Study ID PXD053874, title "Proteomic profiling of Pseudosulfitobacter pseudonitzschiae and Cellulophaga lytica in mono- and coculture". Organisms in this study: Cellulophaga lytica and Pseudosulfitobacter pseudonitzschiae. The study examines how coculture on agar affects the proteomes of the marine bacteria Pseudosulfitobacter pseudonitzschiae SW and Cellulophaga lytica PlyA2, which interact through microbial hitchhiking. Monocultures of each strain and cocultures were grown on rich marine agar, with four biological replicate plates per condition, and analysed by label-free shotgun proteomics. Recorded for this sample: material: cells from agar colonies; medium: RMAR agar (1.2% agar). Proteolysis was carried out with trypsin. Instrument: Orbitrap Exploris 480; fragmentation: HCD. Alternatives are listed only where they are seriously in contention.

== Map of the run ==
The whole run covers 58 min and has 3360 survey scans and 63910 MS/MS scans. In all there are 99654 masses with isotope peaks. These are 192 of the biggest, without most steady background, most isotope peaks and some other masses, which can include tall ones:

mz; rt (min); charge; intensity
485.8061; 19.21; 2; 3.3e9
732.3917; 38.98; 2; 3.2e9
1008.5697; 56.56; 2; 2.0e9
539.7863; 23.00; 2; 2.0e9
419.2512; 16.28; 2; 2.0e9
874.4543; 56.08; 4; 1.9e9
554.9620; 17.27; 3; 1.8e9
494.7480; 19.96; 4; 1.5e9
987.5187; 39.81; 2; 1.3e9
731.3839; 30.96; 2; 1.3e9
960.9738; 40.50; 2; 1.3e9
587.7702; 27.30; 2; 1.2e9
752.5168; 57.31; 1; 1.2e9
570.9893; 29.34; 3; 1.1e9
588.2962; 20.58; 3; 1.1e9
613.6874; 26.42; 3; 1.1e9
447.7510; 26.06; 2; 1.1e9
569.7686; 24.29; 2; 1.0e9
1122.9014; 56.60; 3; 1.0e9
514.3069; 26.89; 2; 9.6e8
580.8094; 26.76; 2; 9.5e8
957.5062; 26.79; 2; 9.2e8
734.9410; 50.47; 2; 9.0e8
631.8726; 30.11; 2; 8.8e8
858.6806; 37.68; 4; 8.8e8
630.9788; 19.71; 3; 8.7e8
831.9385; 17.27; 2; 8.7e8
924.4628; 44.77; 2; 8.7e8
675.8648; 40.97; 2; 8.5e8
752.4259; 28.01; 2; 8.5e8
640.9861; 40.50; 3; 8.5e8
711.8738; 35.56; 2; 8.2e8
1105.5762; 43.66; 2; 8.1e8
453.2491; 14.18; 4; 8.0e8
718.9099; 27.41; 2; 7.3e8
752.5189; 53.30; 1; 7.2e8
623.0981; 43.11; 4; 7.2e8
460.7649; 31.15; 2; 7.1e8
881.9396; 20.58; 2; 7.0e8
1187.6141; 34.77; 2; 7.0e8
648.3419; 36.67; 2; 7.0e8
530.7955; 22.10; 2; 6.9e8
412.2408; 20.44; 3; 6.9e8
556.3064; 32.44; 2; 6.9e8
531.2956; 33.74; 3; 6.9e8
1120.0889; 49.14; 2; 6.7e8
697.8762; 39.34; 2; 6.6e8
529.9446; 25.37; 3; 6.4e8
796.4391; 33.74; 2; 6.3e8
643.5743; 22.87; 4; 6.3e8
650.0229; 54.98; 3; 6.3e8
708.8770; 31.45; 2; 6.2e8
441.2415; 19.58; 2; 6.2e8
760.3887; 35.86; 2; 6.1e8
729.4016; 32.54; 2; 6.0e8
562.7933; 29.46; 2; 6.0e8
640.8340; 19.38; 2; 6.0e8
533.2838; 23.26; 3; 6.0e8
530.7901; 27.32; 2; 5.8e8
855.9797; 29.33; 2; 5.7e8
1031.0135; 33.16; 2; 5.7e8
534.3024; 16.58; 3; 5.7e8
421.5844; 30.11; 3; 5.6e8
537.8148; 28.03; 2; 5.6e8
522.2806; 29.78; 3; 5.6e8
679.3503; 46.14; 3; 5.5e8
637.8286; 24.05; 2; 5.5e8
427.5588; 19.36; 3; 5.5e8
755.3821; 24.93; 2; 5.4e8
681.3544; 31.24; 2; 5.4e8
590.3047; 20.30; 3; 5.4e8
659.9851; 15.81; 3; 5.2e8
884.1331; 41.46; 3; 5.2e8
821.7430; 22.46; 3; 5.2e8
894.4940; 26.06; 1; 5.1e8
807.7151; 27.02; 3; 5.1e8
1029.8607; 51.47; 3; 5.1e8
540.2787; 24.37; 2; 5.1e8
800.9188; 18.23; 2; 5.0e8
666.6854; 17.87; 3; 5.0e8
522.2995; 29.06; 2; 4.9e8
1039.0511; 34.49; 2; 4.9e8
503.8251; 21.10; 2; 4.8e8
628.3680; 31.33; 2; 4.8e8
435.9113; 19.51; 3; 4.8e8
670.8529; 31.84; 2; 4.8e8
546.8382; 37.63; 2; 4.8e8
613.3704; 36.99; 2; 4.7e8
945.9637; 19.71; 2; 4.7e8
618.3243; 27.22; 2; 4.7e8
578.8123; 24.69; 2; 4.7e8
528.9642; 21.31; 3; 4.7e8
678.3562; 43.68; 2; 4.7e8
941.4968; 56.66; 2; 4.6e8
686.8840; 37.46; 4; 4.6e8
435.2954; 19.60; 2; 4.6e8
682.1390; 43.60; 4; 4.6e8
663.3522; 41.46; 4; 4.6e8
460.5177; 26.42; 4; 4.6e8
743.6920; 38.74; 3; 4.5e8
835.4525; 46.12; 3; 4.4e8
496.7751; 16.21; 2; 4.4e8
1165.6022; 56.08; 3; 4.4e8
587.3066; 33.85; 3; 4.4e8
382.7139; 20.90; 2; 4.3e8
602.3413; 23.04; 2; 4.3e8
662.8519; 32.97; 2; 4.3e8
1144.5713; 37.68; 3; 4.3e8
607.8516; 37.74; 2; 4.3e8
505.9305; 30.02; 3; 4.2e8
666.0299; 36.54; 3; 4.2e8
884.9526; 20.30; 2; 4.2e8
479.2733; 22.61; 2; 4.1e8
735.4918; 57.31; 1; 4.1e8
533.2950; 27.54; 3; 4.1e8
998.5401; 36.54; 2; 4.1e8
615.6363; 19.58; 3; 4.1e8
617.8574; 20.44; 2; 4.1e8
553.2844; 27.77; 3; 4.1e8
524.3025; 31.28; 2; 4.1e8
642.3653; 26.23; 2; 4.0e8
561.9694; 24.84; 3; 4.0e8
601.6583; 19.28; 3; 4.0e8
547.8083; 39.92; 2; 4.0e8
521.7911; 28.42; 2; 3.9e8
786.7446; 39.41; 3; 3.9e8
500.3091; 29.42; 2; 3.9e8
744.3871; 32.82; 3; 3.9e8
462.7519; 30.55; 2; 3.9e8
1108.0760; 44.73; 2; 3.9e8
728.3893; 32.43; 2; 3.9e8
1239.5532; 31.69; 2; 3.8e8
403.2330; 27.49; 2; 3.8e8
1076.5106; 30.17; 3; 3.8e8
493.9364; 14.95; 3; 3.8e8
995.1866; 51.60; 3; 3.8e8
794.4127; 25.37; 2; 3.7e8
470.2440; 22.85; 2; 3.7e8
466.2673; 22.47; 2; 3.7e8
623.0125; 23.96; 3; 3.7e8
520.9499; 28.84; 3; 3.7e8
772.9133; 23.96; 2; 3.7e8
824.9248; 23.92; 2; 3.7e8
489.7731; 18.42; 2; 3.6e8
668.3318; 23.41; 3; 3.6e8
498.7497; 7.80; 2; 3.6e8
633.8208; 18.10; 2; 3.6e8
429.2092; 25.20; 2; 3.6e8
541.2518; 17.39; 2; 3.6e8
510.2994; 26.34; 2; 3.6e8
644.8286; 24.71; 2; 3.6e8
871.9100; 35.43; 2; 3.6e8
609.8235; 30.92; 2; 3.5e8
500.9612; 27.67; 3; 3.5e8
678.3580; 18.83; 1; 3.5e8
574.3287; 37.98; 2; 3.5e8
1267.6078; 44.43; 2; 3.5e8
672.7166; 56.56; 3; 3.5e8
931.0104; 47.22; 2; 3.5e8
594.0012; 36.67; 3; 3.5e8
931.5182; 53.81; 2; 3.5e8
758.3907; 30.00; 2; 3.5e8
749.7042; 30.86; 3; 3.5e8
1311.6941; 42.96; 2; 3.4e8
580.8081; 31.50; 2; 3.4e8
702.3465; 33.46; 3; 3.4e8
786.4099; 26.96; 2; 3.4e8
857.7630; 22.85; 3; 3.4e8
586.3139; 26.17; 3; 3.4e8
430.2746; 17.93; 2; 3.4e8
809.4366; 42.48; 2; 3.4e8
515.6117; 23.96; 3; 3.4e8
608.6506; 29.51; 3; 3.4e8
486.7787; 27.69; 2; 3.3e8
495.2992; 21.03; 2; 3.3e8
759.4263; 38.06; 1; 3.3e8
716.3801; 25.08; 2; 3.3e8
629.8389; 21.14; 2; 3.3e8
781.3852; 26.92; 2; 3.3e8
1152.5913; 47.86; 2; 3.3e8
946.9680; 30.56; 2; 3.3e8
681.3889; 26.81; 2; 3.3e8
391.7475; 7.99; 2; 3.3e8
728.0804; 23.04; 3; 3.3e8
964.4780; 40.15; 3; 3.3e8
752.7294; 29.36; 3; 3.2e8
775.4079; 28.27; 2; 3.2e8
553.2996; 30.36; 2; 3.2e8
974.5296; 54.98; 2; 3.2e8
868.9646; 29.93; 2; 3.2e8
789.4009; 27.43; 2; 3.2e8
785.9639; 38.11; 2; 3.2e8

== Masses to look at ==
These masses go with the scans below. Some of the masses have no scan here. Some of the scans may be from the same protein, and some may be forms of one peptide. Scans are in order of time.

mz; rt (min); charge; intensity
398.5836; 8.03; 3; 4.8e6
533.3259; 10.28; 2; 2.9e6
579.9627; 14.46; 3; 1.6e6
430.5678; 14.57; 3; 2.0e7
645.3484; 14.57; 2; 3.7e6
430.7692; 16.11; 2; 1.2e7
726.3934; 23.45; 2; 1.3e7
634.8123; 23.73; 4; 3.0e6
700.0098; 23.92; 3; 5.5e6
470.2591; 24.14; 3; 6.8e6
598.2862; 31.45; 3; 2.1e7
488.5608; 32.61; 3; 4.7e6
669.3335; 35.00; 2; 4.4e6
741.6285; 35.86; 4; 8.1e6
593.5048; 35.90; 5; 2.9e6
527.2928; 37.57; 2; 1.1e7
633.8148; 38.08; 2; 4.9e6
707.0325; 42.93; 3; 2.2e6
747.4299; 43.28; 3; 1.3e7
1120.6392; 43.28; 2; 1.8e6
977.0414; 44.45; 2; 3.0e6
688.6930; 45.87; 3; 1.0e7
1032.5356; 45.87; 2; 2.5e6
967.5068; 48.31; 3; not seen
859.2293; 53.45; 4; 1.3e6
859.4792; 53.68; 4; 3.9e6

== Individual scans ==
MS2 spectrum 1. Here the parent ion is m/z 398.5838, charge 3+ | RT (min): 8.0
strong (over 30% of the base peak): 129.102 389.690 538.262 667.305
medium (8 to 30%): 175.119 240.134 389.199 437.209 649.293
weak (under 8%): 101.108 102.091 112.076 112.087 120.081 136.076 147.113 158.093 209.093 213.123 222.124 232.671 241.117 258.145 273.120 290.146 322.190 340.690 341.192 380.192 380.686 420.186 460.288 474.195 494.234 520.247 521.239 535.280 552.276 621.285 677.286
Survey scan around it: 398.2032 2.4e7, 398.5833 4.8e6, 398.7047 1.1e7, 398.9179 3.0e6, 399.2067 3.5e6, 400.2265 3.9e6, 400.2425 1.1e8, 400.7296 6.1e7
Best hit: KHLILEANKK
Confidence: 0.25
Protein: Cerebroside-sulfatase (Celly_0426, F0R9D9), if the peptide is right
Marked peaks:
101.108: a1
129.102: y1-H2O
147.113: y1
460.288: y4

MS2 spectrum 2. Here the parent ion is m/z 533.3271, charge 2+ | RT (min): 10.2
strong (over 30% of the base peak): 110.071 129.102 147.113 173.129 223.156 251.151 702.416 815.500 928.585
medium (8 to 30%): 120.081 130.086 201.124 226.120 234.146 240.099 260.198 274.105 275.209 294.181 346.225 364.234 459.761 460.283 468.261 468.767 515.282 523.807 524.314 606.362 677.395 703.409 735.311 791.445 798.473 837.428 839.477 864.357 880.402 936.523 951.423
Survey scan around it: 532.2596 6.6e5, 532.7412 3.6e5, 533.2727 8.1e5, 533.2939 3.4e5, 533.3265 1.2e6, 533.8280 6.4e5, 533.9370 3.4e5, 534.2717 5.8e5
Best hit: HLILEANKK
Confidence: 0.99
Protein: Cerebroside-sulfatase (Celly_0426, F0R9D9)
Marked peaks:
110.071: imm H
129.102: y1-H2O
130.086: y1-NH3
147.113: y1
223.156: a2
251.151: b2
275.209: y2
346.225: b3-H2O
364.234: b3
460.283: y4
524.314: precursor-H2O²⁺
606.362: b5
677.395: b6
702.416: y6
791.445: b7
798.473: y7-NH3
815.500: y7
928.585: y8

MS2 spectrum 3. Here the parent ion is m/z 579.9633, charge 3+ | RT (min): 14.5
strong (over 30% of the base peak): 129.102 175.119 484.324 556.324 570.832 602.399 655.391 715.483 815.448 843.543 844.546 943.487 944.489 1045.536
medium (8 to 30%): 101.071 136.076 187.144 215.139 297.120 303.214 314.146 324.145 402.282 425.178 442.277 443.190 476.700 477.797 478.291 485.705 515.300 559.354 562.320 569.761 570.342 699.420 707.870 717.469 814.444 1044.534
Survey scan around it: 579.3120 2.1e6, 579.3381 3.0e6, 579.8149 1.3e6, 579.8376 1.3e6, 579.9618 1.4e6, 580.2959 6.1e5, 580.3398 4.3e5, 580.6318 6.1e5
Best hit: WHHGHNNSIVNGIPR
Confidence: 0.90
Protein: Cerebroside-sulfatase (Celly_0426, F0R9D9)
Marked peaks:
175.119: y1
324.145: b2
442.277: y4
443.190: b3-H2O
476.700: b8-H2O²⁺
485.705: b8²⁺
556.324: y5
655.391: y6
707.870: y13²⁺
Probable co-eluting peptide: ITEDSQPIVR (2+, m/z 579.31): b2 215.139, y4 484.324, y7 814.444, y8 943.487, y9 1044.534

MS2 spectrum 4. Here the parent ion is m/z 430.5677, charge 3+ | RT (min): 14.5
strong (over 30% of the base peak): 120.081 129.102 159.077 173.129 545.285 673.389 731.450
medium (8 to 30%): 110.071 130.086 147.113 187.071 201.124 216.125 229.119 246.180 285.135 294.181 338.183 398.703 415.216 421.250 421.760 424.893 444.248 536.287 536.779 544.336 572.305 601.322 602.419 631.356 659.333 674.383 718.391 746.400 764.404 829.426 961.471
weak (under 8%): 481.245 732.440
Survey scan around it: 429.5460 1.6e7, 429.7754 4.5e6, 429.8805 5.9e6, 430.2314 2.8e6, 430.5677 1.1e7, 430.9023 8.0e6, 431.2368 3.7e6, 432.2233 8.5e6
Best hit: SLKDQSSIHFK
Confidence: 0.99
Protein: DNA topoisomerase IV (Celly_2982, F0RCR7)
Marked peaks:
110.071: imm H
120.081: imm F
129.102: y1-H2O
130.086: y1-NH3
147.113: y1
173.129: a2
201.124: b2
216.125: y3²⁺
285.135: HF internal
294.181: y2
338.183: SIH internal
415.216: y7-NH3²⁺
424.893: precursor-NH3³⁺
444.248: b4
481.245: y8²⁺
536.287: y9-H2O²⁺
536.779: y9-NH3²⁺
545.285: y9²⁺
572.305: b5
631.356: y5
659.333: b6
718.391: y6
829.426: y7-NH3
961.471: y8

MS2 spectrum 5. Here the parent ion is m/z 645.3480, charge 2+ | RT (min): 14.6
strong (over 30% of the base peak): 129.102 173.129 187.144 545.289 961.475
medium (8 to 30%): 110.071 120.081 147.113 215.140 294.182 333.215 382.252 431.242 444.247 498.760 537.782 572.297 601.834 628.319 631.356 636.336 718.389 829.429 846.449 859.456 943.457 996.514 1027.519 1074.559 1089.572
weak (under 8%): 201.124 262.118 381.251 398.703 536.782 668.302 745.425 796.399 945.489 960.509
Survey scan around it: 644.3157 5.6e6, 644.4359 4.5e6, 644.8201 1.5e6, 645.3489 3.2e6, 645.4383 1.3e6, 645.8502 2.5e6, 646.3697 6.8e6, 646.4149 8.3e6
Same neutral mass as scan 4, in a different charge state and at about the same time. Shared peaks include scan 4's b2, b4, y1, y2, y5, y6, y8 and y9²⁺.
Best hit: SLKDQSSIHFK
Confidence: 0.99
Protein: DNA topoisomerase IV (Celly_2982, F0RCR7)
Marked peaks:
110.071: imm H
120.081: imm F
129.102: y1-H2O
147.113: y1
173.129: a2
201.124: b2
294.182: y2
431.242: y3
444.247: b4
498.760: b9²⁺
536.782: y9-NH3²⁺
545.289: y9²⁺
601.834: y10²⁺
631.356: y5
636.336: precursor-H2O²⁺
718.389: y6
829.429: y7-NH3
846.449: y7
859.456: b8
943.457: y8-H2O
961.475: y8
996.514: b9
1089.572: y9

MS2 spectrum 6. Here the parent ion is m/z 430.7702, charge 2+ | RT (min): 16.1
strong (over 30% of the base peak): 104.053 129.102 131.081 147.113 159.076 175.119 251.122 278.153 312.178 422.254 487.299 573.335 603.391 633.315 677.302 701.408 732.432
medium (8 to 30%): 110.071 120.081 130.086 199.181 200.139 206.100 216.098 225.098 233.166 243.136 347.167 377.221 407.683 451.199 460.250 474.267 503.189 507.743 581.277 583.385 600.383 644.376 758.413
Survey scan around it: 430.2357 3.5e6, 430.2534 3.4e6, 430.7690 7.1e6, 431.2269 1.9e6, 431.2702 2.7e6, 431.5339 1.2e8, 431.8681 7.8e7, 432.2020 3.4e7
Best hit: KELIVMK
Confidence: 0.99
Protein: DNA topoisomerase IV (Celly_2982, F0RCR7)
Marked peaks:
104.053: imm M
129.102: y1-H2O
130.086: y1-NH3
147.113: y1
278.153: y2
377.221: y3
422.254: precursor-NH3²⁺
583.385: b5
603.391: y5
732.432: y6
Probable co-eluting peptide: TGGALLGDR (2+, m/z 430.24): b2 159.076, y1 175.119, b3 216.098, y3 347.167, y4 460.250, y5 573.335, y6 644.376, y8 758.413

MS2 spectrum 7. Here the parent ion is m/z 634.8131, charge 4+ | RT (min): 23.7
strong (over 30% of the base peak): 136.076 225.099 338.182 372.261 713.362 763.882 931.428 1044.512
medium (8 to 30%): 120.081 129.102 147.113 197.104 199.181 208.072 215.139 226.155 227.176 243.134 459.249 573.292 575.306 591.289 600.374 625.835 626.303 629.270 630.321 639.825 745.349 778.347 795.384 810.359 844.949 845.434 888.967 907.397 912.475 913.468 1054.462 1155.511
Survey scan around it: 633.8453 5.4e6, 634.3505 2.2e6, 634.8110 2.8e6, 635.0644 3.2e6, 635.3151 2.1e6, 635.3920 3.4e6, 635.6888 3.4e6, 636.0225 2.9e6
Best hit: ILETTSDSYTFEYSNAARDPKK
Confidence: 0.90
Protein: DNA topoisomerase IV (Celly_2982, F0RCR7)
Marked peaks:
120.081: imm F
129.102: y1-H2O
136.076: imm Y
147.113: y1
199.181: a2
227.176: b2
372.261: y3
575.306: y10²⁺
639.825: y11²⁺
713.362: y12²⁺
763.882: y13²⁺

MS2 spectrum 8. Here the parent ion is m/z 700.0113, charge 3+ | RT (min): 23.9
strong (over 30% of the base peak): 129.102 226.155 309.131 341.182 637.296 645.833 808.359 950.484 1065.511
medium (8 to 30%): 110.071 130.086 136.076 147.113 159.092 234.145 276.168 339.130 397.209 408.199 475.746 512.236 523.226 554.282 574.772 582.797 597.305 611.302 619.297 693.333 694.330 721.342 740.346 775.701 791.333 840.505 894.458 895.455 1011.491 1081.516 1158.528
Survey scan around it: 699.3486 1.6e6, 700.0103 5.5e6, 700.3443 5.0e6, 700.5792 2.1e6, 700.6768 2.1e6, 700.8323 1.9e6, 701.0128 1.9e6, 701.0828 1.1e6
Best hit: NGHVDGLDPKDPIEVDYSK
Confidence: 0.99
Protein: Cerebroside-sulfatase (Celly_0426, F0R9D9)
Marked peaks:
110.071: imm H
129.102: y1-H2O
130.086: y1-NH3
136.076: imm Y
147.113: y1
226.155: PK internal
234.145: y2
309.131: b3
341.182: DPK internal
397.209: y3
408.199: b4
475.746: y8²⁺
512.236: y4
523.226: b5
554.282: PIEVD internal
574.772: b11²⁺
597.305: y10²⁺
611.302: y5
645.833: y11²⁺
693.333: b7
694.330: precursor-NH3³⁺
740.346: y6
791.333: b8-NH3
808.359: b8
895.455: y16²⁺
950.484: y8
1065.511: y9

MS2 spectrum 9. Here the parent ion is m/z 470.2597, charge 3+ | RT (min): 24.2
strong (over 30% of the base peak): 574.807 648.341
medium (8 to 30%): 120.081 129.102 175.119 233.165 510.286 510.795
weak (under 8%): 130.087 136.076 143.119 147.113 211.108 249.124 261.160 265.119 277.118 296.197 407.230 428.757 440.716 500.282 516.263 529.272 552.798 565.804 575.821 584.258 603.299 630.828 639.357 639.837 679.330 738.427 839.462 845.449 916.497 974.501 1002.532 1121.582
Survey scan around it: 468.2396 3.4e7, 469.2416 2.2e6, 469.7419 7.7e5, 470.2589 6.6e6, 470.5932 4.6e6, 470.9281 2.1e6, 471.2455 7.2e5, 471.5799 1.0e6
Best hit: IFEYTVRPVER
Confidence: 0.99
Protein: DUF58 domain-containing protein (Celly_0212, F0RGM2)
Marked peaks:
120.081: imm F
136.076: imm Y
175.119: y1
233.165: a2
249.124: FE-CO internal
261.160: b2
265.119: YT internal
277.118: FE internal
428.757: y7²⁺
500.282: y4
510.286: y8²⁺
565.804: y9-H2O²⁺
574.807: y9²⁺
639.357: y5-NH3
648.341: y10²⁺
738.427: y6-NH3
1002.532: y8-NH3

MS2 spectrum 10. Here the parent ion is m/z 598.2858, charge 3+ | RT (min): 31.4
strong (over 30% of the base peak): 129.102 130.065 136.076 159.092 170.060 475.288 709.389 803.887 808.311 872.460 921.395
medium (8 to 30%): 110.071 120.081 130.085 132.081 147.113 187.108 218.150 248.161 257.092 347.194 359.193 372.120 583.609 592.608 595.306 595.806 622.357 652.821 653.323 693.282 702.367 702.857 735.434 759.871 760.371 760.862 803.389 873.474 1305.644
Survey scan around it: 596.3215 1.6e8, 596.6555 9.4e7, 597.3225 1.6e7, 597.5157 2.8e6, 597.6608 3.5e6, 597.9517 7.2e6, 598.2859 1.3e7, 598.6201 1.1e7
Best hit: WSDVDMADHFLKEAK with an M+1 precursor
Confidence: 0.98
Protein: Cerebroside-sulfatase (Celly_0426, F0R9D9)
Marked peaks:
110.071: imm H
120.081: imm F
129.102: y1-H2O
130.085: y1-NH3
147.113: y1
159.092: imm W
218.150: y2
347.194: y3
475.288: y4
595.306: y10²⁺
595.806: y10²⁺ isotope
652.821: y11²⁺
653.323: y11²⁺ isotope
735.434: y6
759.871: y13²⁺
760.371: y13²⁺ isotope
803.389: y14²⁺
803.887: y14²⁺ isotope

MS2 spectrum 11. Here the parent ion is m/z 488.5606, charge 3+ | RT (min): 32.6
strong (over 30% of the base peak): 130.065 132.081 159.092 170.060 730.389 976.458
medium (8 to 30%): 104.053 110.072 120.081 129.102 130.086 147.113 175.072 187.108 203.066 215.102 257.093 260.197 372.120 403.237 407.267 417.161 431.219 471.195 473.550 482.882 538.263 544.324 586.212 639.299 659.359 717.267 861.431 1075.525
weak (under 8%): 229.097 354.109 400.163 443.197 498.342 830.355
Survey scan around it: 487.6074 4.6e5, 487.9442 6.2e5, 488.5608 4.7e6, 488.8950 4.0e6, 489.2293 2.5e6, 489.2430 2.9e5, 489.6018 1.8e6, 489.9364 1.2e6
Best hit: WSDVDMADHFLK
Confidence: 0.99
Protein: Cerebroside-sulfatase (Celly_0426, F0R9D9)
Marked peaks:
104.053: imm M
110.072: imm H
120.081: imm F
129.102: y1-H2O
130.086: y1-NH3
147.113: y1
159.092: imm W
175.072: SD-CO internal
187.108: DV-CO internal
203.066: SD internal
215.102: DV internal
260.197: y2
400.163: DHF internal
407.267: y3
417.161: SDVD internal
431.219: y7²⁺
482.882: precursor-NH3³⁺
538.263: y9²⁺
544.324: y4
639.299: y11²⁺
659.359: y5
730.389: y6
861.431: y7
976.458: y8
1075.525: y9

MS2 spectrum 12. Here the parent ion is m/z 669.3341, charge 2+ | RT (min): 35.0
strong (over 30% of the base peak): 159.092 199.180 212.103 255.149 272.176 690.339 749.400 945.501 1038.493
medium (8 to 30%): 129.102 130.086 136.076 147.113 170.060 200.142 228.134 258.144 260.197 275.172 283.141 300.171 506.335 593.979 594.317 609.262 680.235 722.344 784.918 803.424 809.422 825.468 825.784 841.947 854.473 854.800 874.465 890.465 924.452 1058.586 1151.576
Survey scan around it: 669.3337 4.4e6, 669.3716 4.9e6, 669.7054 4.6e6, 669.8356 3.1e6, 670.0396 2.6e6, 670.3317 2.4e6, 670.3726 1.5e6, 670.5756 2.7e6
Best hit: WINDC[+71.0371]EFVLK
Confidence: 0.90
Protein: DNA topoisomerase IV (Celly_2982, F0RCR7)
Marked peaks:
129.102: y1-H2O
130.086: y1-NH3
147.113: y1
159.092: imm W
260.197: y2
272.176: a2
300.171: b2
506.335: y4
809.422: y6
924.452: y7
1038.493: y8
1151.576: y9
Probable co-eluting peptide: LIPNAPNDLIAALGKDDQK (3+, m/z 669.37): y2 275.172, y6 690.339, y7 803.424, y8 874.465, y9 945.501, y10 1058.586

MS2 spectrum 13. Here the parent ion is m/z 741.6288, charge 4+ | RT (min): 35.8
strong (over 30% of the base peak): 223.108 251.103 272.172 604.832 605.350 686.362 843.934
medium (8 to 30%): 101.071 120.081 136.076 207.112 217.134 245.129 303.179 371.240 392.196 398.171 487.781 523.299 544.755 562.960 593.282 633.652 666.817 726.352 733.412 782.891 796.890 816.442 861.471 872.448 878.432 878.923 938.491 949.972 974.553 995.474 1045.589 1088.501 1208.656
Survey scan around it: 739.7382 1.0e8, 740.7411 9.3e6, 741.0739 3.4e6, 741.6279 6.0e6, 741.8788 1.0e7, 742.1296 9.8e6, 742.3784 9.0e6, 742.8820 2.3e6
Best hit: SYVTEHKNEPFFLYYALQQPHVPR
Confidence: 0.99
Protein: Cerebroside-sulfatase (Celly_0426, F0R9D9)
Marked peaks:
101.071: imm Q
120.081: imm F
136.076: imm Y
217.134: PF-CO internal
223.108: a2
245.129: PF internal
251.103: b2
272.172: y2
303.179: y5²⁺
371.240: y3
392.196: PFF internal
398.171: YYA internal
487.781: y8²⁺
523.299: y9²⁺
544.755: b9²⁺
593.282: b10²⁺
604.832: y10²⁺
605.350: y5
666.817: b11²⁺
686.362: y11²⁺
733.412: y6
796.890: b13²⁺
816.442: y13²⁺
861.471: y7
938.491: y15²⁺
974.553: y8
995.474: b16²⁺
1045.589: y9
1088.501: b9
1208.656: y10

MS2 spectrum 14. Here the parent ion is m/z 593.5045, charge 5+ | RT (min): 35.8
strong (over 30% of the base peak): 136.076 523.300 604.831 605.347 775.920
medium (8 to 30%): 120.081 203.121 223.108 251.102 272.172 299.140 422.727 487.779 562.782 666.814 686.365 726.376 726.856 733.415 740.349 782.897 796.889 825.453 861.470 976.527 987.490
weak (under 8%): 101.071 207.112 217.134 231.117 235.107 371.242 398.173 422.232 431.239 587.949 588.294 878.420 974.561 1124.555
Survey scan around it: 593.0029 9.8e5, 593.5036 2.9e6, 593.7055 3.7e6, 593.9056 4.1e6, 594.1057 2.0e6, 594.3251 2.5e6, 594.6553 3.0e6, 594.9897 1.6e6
The same neutral mass as scan 13, at another charge and at about the same time. Shared peaks include scan 13's y5, y6, y7, y8, y8²⁺, y9²⁺, y10²⁺ and y11²⁺.
Best hit: SYVTEHKNEPFFLYYALQQPHVPR
Confidence: 0.99
Protein: Cerebroside-sulfatase (Celly_0426, F0R9D9)
Marked peaks:
101.071: imm Q
120.081: imm F
136.076: imm Y
207.112: YA-CO internal
223.108: a2
235.107: YA internal
251.102: b2
272.172: y2
371.242: y3
398.173: YYA internal
422.727: y7-NH3²⁺
431.239: y7²⁺
487.779: y8²⁺
523.300: y9²⁺
604.831: y10²⁺
605.347: y5
666.814: b11²⁺
686.365: y11²⁺
733.415: y6
740.349: b12²⁺
796.889: b13²⁺
861.470: y7
878.420: b14²⁺
974.561: y8

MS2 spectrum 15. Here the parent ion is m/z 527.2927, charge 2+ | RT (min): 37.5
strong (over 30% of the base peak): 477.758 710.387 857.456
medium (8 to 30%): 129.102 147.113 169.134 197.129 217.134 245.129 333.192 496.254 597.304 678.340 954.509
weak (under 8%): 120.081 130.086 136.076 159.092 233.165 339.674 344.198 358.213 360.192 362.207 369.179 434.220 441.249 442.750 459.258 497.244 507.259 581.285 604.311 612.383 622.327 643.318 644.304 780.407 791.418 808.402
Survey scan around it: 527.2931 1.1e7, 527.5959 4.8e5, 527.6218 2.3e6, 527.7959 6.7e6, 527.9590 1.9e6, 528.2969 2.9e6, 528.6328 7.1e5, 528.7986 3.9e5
Best hit: VPFITYWK
Confidence: 0.99
Protein: Cerebroside-sulfatase (Celly_0426, F0R9D9)
Marked peaks:
120.081: imm F
129.102: y1-H2O
130.086: y1-NH3
136.076: imm Y
147.113: y1
159.092: imm W
169.134: a2
197.129: b2
217.134: PF-CO internal
245.129: PF internal
333.192: y2
344.198: b3
358.213: PFI internal
362.207: FIT internal
459.258: PFIT internal
477.758: y7²⁺
496.254: y3
597.304: y4
622.327: PFITY internal
710.387: y5
808.402: PFITYW internal
857.456: y6
954.509: y7

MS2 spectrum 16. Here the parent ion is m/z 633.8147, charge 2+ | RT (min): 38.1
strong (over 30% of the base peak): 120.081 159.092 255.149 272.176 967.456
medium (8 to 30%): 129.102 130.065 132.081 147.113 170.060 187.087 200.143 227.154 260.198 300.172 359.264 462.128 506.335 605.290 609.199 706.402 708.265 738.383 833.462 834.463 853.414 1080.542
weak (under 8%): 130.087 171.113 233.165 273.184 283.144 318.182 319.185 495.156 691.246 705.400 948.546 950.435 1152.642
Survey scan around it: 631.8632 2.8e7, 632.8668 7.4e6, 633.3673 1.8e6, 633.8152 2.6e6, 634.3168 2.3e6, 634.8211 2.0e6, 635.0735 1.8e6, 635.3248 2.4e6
Against scan 12, this peptide measures about 71.04 Da lighter. Recurring here: scan 12's b2, y1, y2 and y4. Moved by the same mass: that scan's y6 to 738.383, y7 to 853.414, y8 to 967.456, y9 to 1080.542.
Best hit: WINDCEFVLK
Confidence: 0.90
Protein: DNA topoisomerase IV (Celly_2982, F0RCR7)
Marked peaks:
120.081: imm F
129.102: y1-H2O
130.087: y1-NH3
147.113: y1
159.092: imm W
260.198: y2
272.176: a2
300.172: b2
359.264: y3
462.128: NDCE internal
495.156: DCEF internal
506.335: y4
738.383: y6
853.414: y7
950.435: y8-NH3
967.456: y8
1080.542: y9

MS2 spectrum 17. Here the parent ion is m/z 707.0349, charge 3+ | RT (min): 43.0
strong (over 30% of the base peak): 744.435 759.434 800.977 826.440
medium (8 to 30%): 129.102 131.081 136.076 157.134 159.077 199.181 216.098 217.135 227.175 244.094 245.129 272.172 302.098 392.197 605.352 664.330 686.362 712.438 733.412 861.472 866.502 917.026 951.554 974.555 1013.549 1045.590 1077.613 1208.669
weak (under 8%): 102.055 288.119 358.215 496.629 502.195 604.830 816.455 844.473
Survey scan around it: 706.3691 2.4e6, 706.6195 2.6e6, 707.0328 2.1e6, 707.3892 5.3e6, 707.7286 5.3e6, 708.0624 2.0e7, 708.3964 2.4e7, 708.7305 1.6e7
Relative to scan 13, this peptide measures about 844.40 Da lighter. Recurring here: scan 13's y2, y5, y6, y7, y8, y9, y10²⁺ and y11²⁺. Moved by the same mass: that scan's b9 to 244.094 (b2 here).
Best hit: NEPFFLYYALQQPHVPR
Confidence: 0.99
Protein: Cerebroside-sulfatase (Celly_0426, F0R9D9)
Marked peaks:
102.055: imm E
136.076: imm Y
216.098: a2
244.094: b2
272.172: y2
392.197: PFF internal
604.830: y10²⁺
605.352: y5
686.362: y11²⁺
733.412: y6
861.472: y7
974.555: y8
1045.590: y9

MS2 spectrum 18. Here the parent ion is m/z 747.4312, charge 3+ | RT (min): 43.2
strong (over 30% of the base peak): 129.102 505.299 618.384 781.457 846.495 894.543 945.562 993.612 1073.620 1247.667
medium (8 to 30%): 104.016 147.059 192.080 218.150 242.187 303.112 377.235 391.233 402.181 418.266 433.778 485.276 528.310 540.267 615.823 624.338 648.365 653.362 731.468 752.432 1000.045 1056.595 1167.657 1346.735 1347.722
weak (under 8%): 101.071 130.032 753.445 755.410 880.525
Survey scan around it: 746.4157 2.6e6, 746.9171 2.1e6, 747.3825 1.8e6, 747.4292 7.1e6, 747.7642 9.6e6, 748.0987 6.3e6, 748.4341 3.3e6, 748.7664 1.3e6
Best hit: IKPAVSNALVC[+71.0371]QVDLLSSLAK
Confidence: 0.90
Protein: Cerebroside-sulfatase (Celly_0426, F0R9D9)
Marked peaks:
101.071: imm Q
129.102: y1-H2O
218.150: y2
242.187: b2
303.112: C[+71.0371]Q internal
391.233: b8²⁺
402.181: VC[+71.0371]Q internal
418.266: y4
505.299: y5
528.310: y10-H2O²⁺
615.823: y11-NH3²⁺
618.384: y6
624.338: y11²⁺
648.365: b12²⁺
731.468: y7
755.410: b14²⁺
781.457: b8
846.495: y8
894.543: b9
945.562: y9
993.612: b10
1000.045: y19²⁺
1056.595: y10-NH3
1073.620: y10
1167.657: b11
1247.667: y11
1346.735: y12

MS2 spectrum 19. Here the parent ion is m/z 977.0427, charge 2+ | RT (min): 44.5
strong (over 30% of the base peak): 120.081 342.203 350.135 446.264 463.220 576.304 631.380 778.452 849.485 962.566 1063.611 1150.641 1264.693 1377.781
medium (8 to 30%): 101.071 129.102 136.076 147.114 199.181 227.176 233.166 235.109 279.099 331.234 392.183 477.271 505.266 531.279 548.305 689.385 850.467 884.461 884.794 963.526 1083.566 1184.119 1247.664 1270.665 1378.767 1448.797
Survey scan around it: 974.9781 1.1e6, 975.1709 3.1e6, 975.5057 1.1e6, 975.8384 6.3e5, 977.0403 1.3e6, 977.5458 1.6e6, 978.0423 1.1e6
Best hit: LLDYAINSTLAFSNVALK
Confidence: 0.99
Protein: DUF58 domain-containing protein (Celly_0212, F0RGM2)
Marked peaks:
120.081: imm F
129.102: y1-H2O
136.076: imm Y
147.114: y1
199.181: a2
227.176: b2
235.109: YA internal
279.099: DY internal
331.234: y3
342.203: b3
350.135: DYA internal
392.183: LDY internal
463.220: LDYA internal
477.271: a4
505.266: b4
548.305: a5
576.304: b5
631.380: y6
689.385: b6
778.452: y7
849.485: y8
962.566: y9
1063.611: y10
1150.641: y11
1247.664: y12-NH3
1264.693: y12
1377.781: y13
1448.797: y14

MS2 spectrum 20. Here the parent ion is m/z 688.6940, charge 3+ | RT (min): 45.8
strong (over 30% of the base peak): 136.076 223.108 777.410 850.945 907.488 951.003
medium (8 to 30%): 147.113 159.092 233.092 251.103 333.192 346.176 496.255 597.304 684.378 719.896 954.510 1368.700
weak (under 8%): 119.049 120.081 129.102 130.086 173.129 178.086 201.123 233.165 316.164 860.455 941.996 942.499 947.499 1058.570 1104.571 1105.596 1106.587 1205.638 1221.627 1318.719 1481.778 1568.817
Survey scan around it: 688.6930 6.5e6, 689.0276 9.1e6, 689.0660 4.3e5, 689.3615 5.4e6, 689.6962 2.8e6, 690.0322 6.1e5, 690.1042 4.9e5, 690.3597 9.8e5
Against scan 15, this peptide measures about 1010.49 Da heavier. The peaks in common include scan 15's y1, y2, y3, y4 and y7.
Best hit: YSLFDAGTRVPFITYWK
Confidence: 0.99
Protein: Cerebroside-sulfatase (Celly_0426, F0R9D9)
Marked peaks:
120.081: imm F
129.102: y1-H2O
130.086: y1-NH3
136.076: imm Y
147.113: y1
159.092: imm W
173.129: SL-CO internal
201.123: SL internal
223.108: a2
233.092: b2-H2O
251.103: b2
316.164: y2-NH3
333.192: y2
346.176: b3-H2O
496.255: y3
597.304: y4
684.378: y11²⁺
719.896: y12²⁺
777.410: y13²⁺
850.945: y14²⁺
907.488: y15²⁺
941.996: y16-H2O²⁺
942.499: y16-H2O²⁺ isotope
951.003: y16²⁺
954.510: y7
1568.817: b14

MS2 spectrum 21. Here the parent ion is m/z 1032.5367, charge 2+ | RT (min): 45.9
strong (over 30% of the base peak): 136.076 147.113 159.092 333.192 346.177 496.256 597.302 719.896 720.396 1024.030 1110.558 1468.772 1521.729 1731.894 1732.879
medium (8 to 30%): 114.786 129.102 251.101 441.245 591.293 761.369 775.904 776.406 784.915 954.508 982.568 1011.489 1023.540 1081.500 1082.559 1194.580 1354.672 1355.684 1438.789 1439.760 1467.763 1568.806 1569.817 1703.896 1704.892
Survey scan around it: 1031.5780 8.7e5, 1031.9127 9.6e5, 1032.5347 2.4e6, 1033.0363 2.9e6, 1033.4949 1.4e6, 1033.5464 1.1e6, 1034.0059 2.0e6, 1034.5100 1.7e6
The same neutral mass as scan 20, at another charge and at about the same time. The peaks in common include that scan's b2, b14, y1, y2, y3, y4, y7 and y12²⁺.
Best hit: YSLFDAGTRVPFITYWK
Confidence: 0.99
Protein: Cerebroside-sulfatase (Celly_0426, F0R9D9)
Marked peaks:
129.102: y1-H2O
136.076: imm Y
147.113: y1
159.092: imm W
251.101: b2
333.192: y2
346.177: b3-H2O
496.256: y3
597.302: y4
719.896: y12²⁺
720.396: y12²⁺ isotope
775.904: b14-H2O²⁺
776.406: b14-H2O²⁺ isotope
784.915: b14²⁺
954.508: y7
1011.489: b9
1082.559: a10
1110.558: b10
1354.672: b12
1355.684: b12 isotope
1438.789: y12
1439.760: a13
1467.763: b13
1468.772: b13 isotope
1568.806: b14
1569.817: b14 isotope
Probable co-eluting peptide: VGSGPFPTELFDEVGANMAK (2+, m/z 1033.50): y6 591.293, y10 1081.500, y11 1194.580, y14 1521.729

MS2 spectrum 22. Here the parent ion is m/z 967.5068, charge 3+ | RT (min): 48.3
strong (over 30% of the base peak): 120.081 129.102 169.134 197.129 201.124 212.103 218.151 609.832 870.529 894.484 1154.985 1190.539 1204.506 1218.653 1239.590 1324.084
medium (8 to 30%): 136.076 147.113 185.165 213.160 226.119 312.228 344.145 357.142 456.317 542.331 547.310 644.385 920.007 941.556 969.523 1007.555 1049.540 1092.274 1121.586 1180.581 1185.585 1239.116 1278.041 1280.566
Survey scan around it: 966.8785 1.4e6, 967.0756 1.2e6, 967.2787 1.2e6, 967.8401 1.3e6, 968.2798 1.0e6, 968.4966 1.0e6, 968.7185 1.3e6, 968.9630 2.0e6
Best hit: unknown

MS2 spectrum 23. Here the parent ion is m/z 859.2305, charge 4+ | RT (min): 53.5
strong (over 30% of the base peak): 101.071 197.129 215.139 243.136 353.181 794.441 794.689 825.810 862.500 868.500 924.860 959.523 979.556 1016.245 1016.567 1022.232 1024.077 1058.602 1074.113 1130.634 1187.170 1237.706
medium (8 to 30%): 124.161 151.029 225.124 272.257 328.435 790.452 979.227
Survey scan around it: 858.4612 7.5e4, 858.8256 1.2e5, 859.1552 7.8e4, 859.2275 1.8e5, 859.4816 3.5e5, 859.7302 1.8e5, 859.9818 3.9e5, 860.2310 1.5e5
Best hit: ELQQYGIQTILTKPEELTINTINKYLEIK
Confidence: 0.90
Protein: DUF58 domain-containing protein (Celly_0212, F0RGM2)
Marked peaks:
101.071: imm Q
215.139: a2
225.124: b2-H2O
243.136: b2
353.181: b3-H2O
924.860: y24³⁺
959.523: y16²⁺
979.227: y25³⁺
979.556: y25³⁺ isotope
1074.113: y18²⁺
1130.634: y19²⁺
1187.170: y20²⁺
1237.706: y21²⁺

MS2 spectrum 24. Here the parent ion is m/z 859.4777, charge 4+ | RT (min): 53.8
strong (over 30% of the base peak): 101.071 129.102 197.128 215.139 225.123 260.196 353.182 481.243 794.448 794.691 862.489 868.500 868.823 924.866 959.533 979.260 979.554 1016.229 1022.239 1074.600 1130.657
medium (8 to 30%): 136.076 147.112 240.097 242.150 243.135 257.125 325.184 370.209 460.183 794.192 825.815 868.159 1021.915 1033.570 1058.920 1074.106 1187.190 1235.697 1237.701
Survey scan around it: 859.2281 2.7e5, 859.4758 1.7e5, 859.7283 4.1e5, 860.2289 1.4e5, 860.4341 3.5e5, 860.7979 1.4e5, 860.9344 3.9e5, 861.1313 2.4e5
Best hit: ELQQYGIQTILTKPEELTINTINKYLEIK with an M+1 precursor
Confidence: 0.90
Protein: DUF58 domain-containing protein (Celly_0212, F0RGM2)
Marked peaks:
101.071: imm Q
129.102: y1-H2O
136.076: imm Y
147.112: y1
215.139: a2
225.123: b2-H2O
242.150: LQ internal
243.135: b2
257.125: QQ internal
260.196: y2
353.182: b3-H2O
370.209: LQQ internal
481.243: b4-H2O
868.159: y22³⁺
868.500: y22³⁺ isotope
924.866: y24³⁺
959.533: y16²⁺
1021.915: y26³⁺
1058.920: b27³⁺
1074.106: y18²⁺
1074.600: y18²⁺ isotope
1130.657: y19²⁺
1187.190: y20²⁺
1235.697: y10
1237.701: y21²⁺

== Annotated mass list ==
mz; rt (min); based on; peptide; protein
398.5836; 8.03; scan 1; KHLILEANKK (only a guess); Cerebroside-sulfatase (F0R9D9), if the peptide is right
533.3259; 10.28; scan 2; HLILEANKK; Cerebroside-sulfatase (F0R9D9)
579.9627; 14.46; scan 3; WHHGHNNSIVNGIPR; Cerebroside-sulfatase (F0R9D9)
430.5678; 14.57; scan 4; SLKDQSSIHFK; DNA topoisomerase IV (F0RCR7)
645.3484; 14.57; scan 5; SLKDQSSIHFK; DNA topoisomerase IV (F0RCR7)
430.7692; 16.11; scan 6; KELIVMK; DNA topoisomerase IV (F0RCR7)
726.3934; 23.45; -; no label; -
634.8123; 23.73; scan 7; ILETTSDSYTFEYSNAARDPKK; DNA topoisomerase IV (F0RCR7)
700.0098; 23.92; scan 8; NGHVDGLDPKDPIEVDYSK; Cerebroside-sulfatase (F0R9D9)
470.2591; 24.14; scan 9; IFEYTVRPVER; DUF58 domain-containing protein (F0RGM2)
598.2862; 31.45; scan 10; WSDVDMADHFLKEAK with an M+1 precursor; Cerebroside-sulfatase (F0R9D9)
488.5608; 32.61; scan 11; WSDVDMADHFLK; Cerebroside-sulfatase (F0R9D9)
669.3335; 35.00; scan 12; WINDC[+71.0371]EFVLK; DNA topoisomerase IV (F0RCR7)
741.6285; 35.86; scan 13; SYVTEHKNEPFFLYYALQQPHVPR; Cerebroside-sulfatase (F0R9D9)
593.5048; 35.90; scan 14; SYVTEHKNEPFFLYYALQQPHVPR; Cerebroside-sulfatase (F0R9D9)
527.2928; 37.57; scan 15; VPFITYWK; Cerebroside-sulfatase (F0R9D9)
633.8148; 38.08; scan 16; WINDCEFVLK; DNA topoisomerase IV (F0RCR7)
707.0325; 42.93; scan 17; NEPFFLYYALQQPHVPR; Cerebroside-sulfatase (F0R9D9)
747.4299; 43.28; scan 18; IKPAVSNALVC[+71.0371]QVDLLSSLAK; Cerebroside-sulfatase (F0R9D9)
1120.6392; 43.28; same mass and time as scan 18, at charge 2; IKPAVSNALVC[+71.0371]QVDLLSSLAK; Cerebroside-sulfatase (F0R9D9)
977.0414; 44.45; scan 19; LLDYAINSTLAFSNVALK; DUF58 domain-containing protein (F0RGM2)
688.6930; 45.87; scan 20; YSLFDAGTRVPFITYWK; Cerebroside-sulfatase (F0R9D9)
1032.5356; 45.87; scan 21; YSLFDAGTRVPFITYWK; Cerebroside-sulfatase (F0R9D9)
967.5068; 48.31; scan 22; no label; -
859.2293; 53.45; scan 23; ELQQYGIQTILTKPEELTINTINKYLEIK; DUF58 domain-containing protein (F0RGM2)
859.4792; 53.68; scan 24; ELQQYGIQTILTKPEELTINTINKYLEIK with an M+1 precursor; DUF58 domain-containing protein (F0RGM2)

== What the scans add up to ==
- Scans 2, 3, 8, 10, 11, 13, 14, 15, 17, 18, 20 and 21: 10 peptides of Cerebroside-sulfatase (Celly_0426, F0R9D9). These scans cover residues 195-213, 232-246, 258-296, 376-392, 395-415 and 443-451 of its 531 residues. Scan 1 may belong here too.
- Scans 4, 5, 6, 7, 12 and 16: 4 peptides of DNA topoisomerase IV (Celly_2982, F0RCR7). These scans cover residues 70-118 of its 126 residues.
- Scans 9, 19, 23 and 24: 3 peptides of DUF58 domain-containing protein (Celly_0212, F0RGM2). These scans cover residues 122-132, 259-276 and 410-438 of its 443 residues.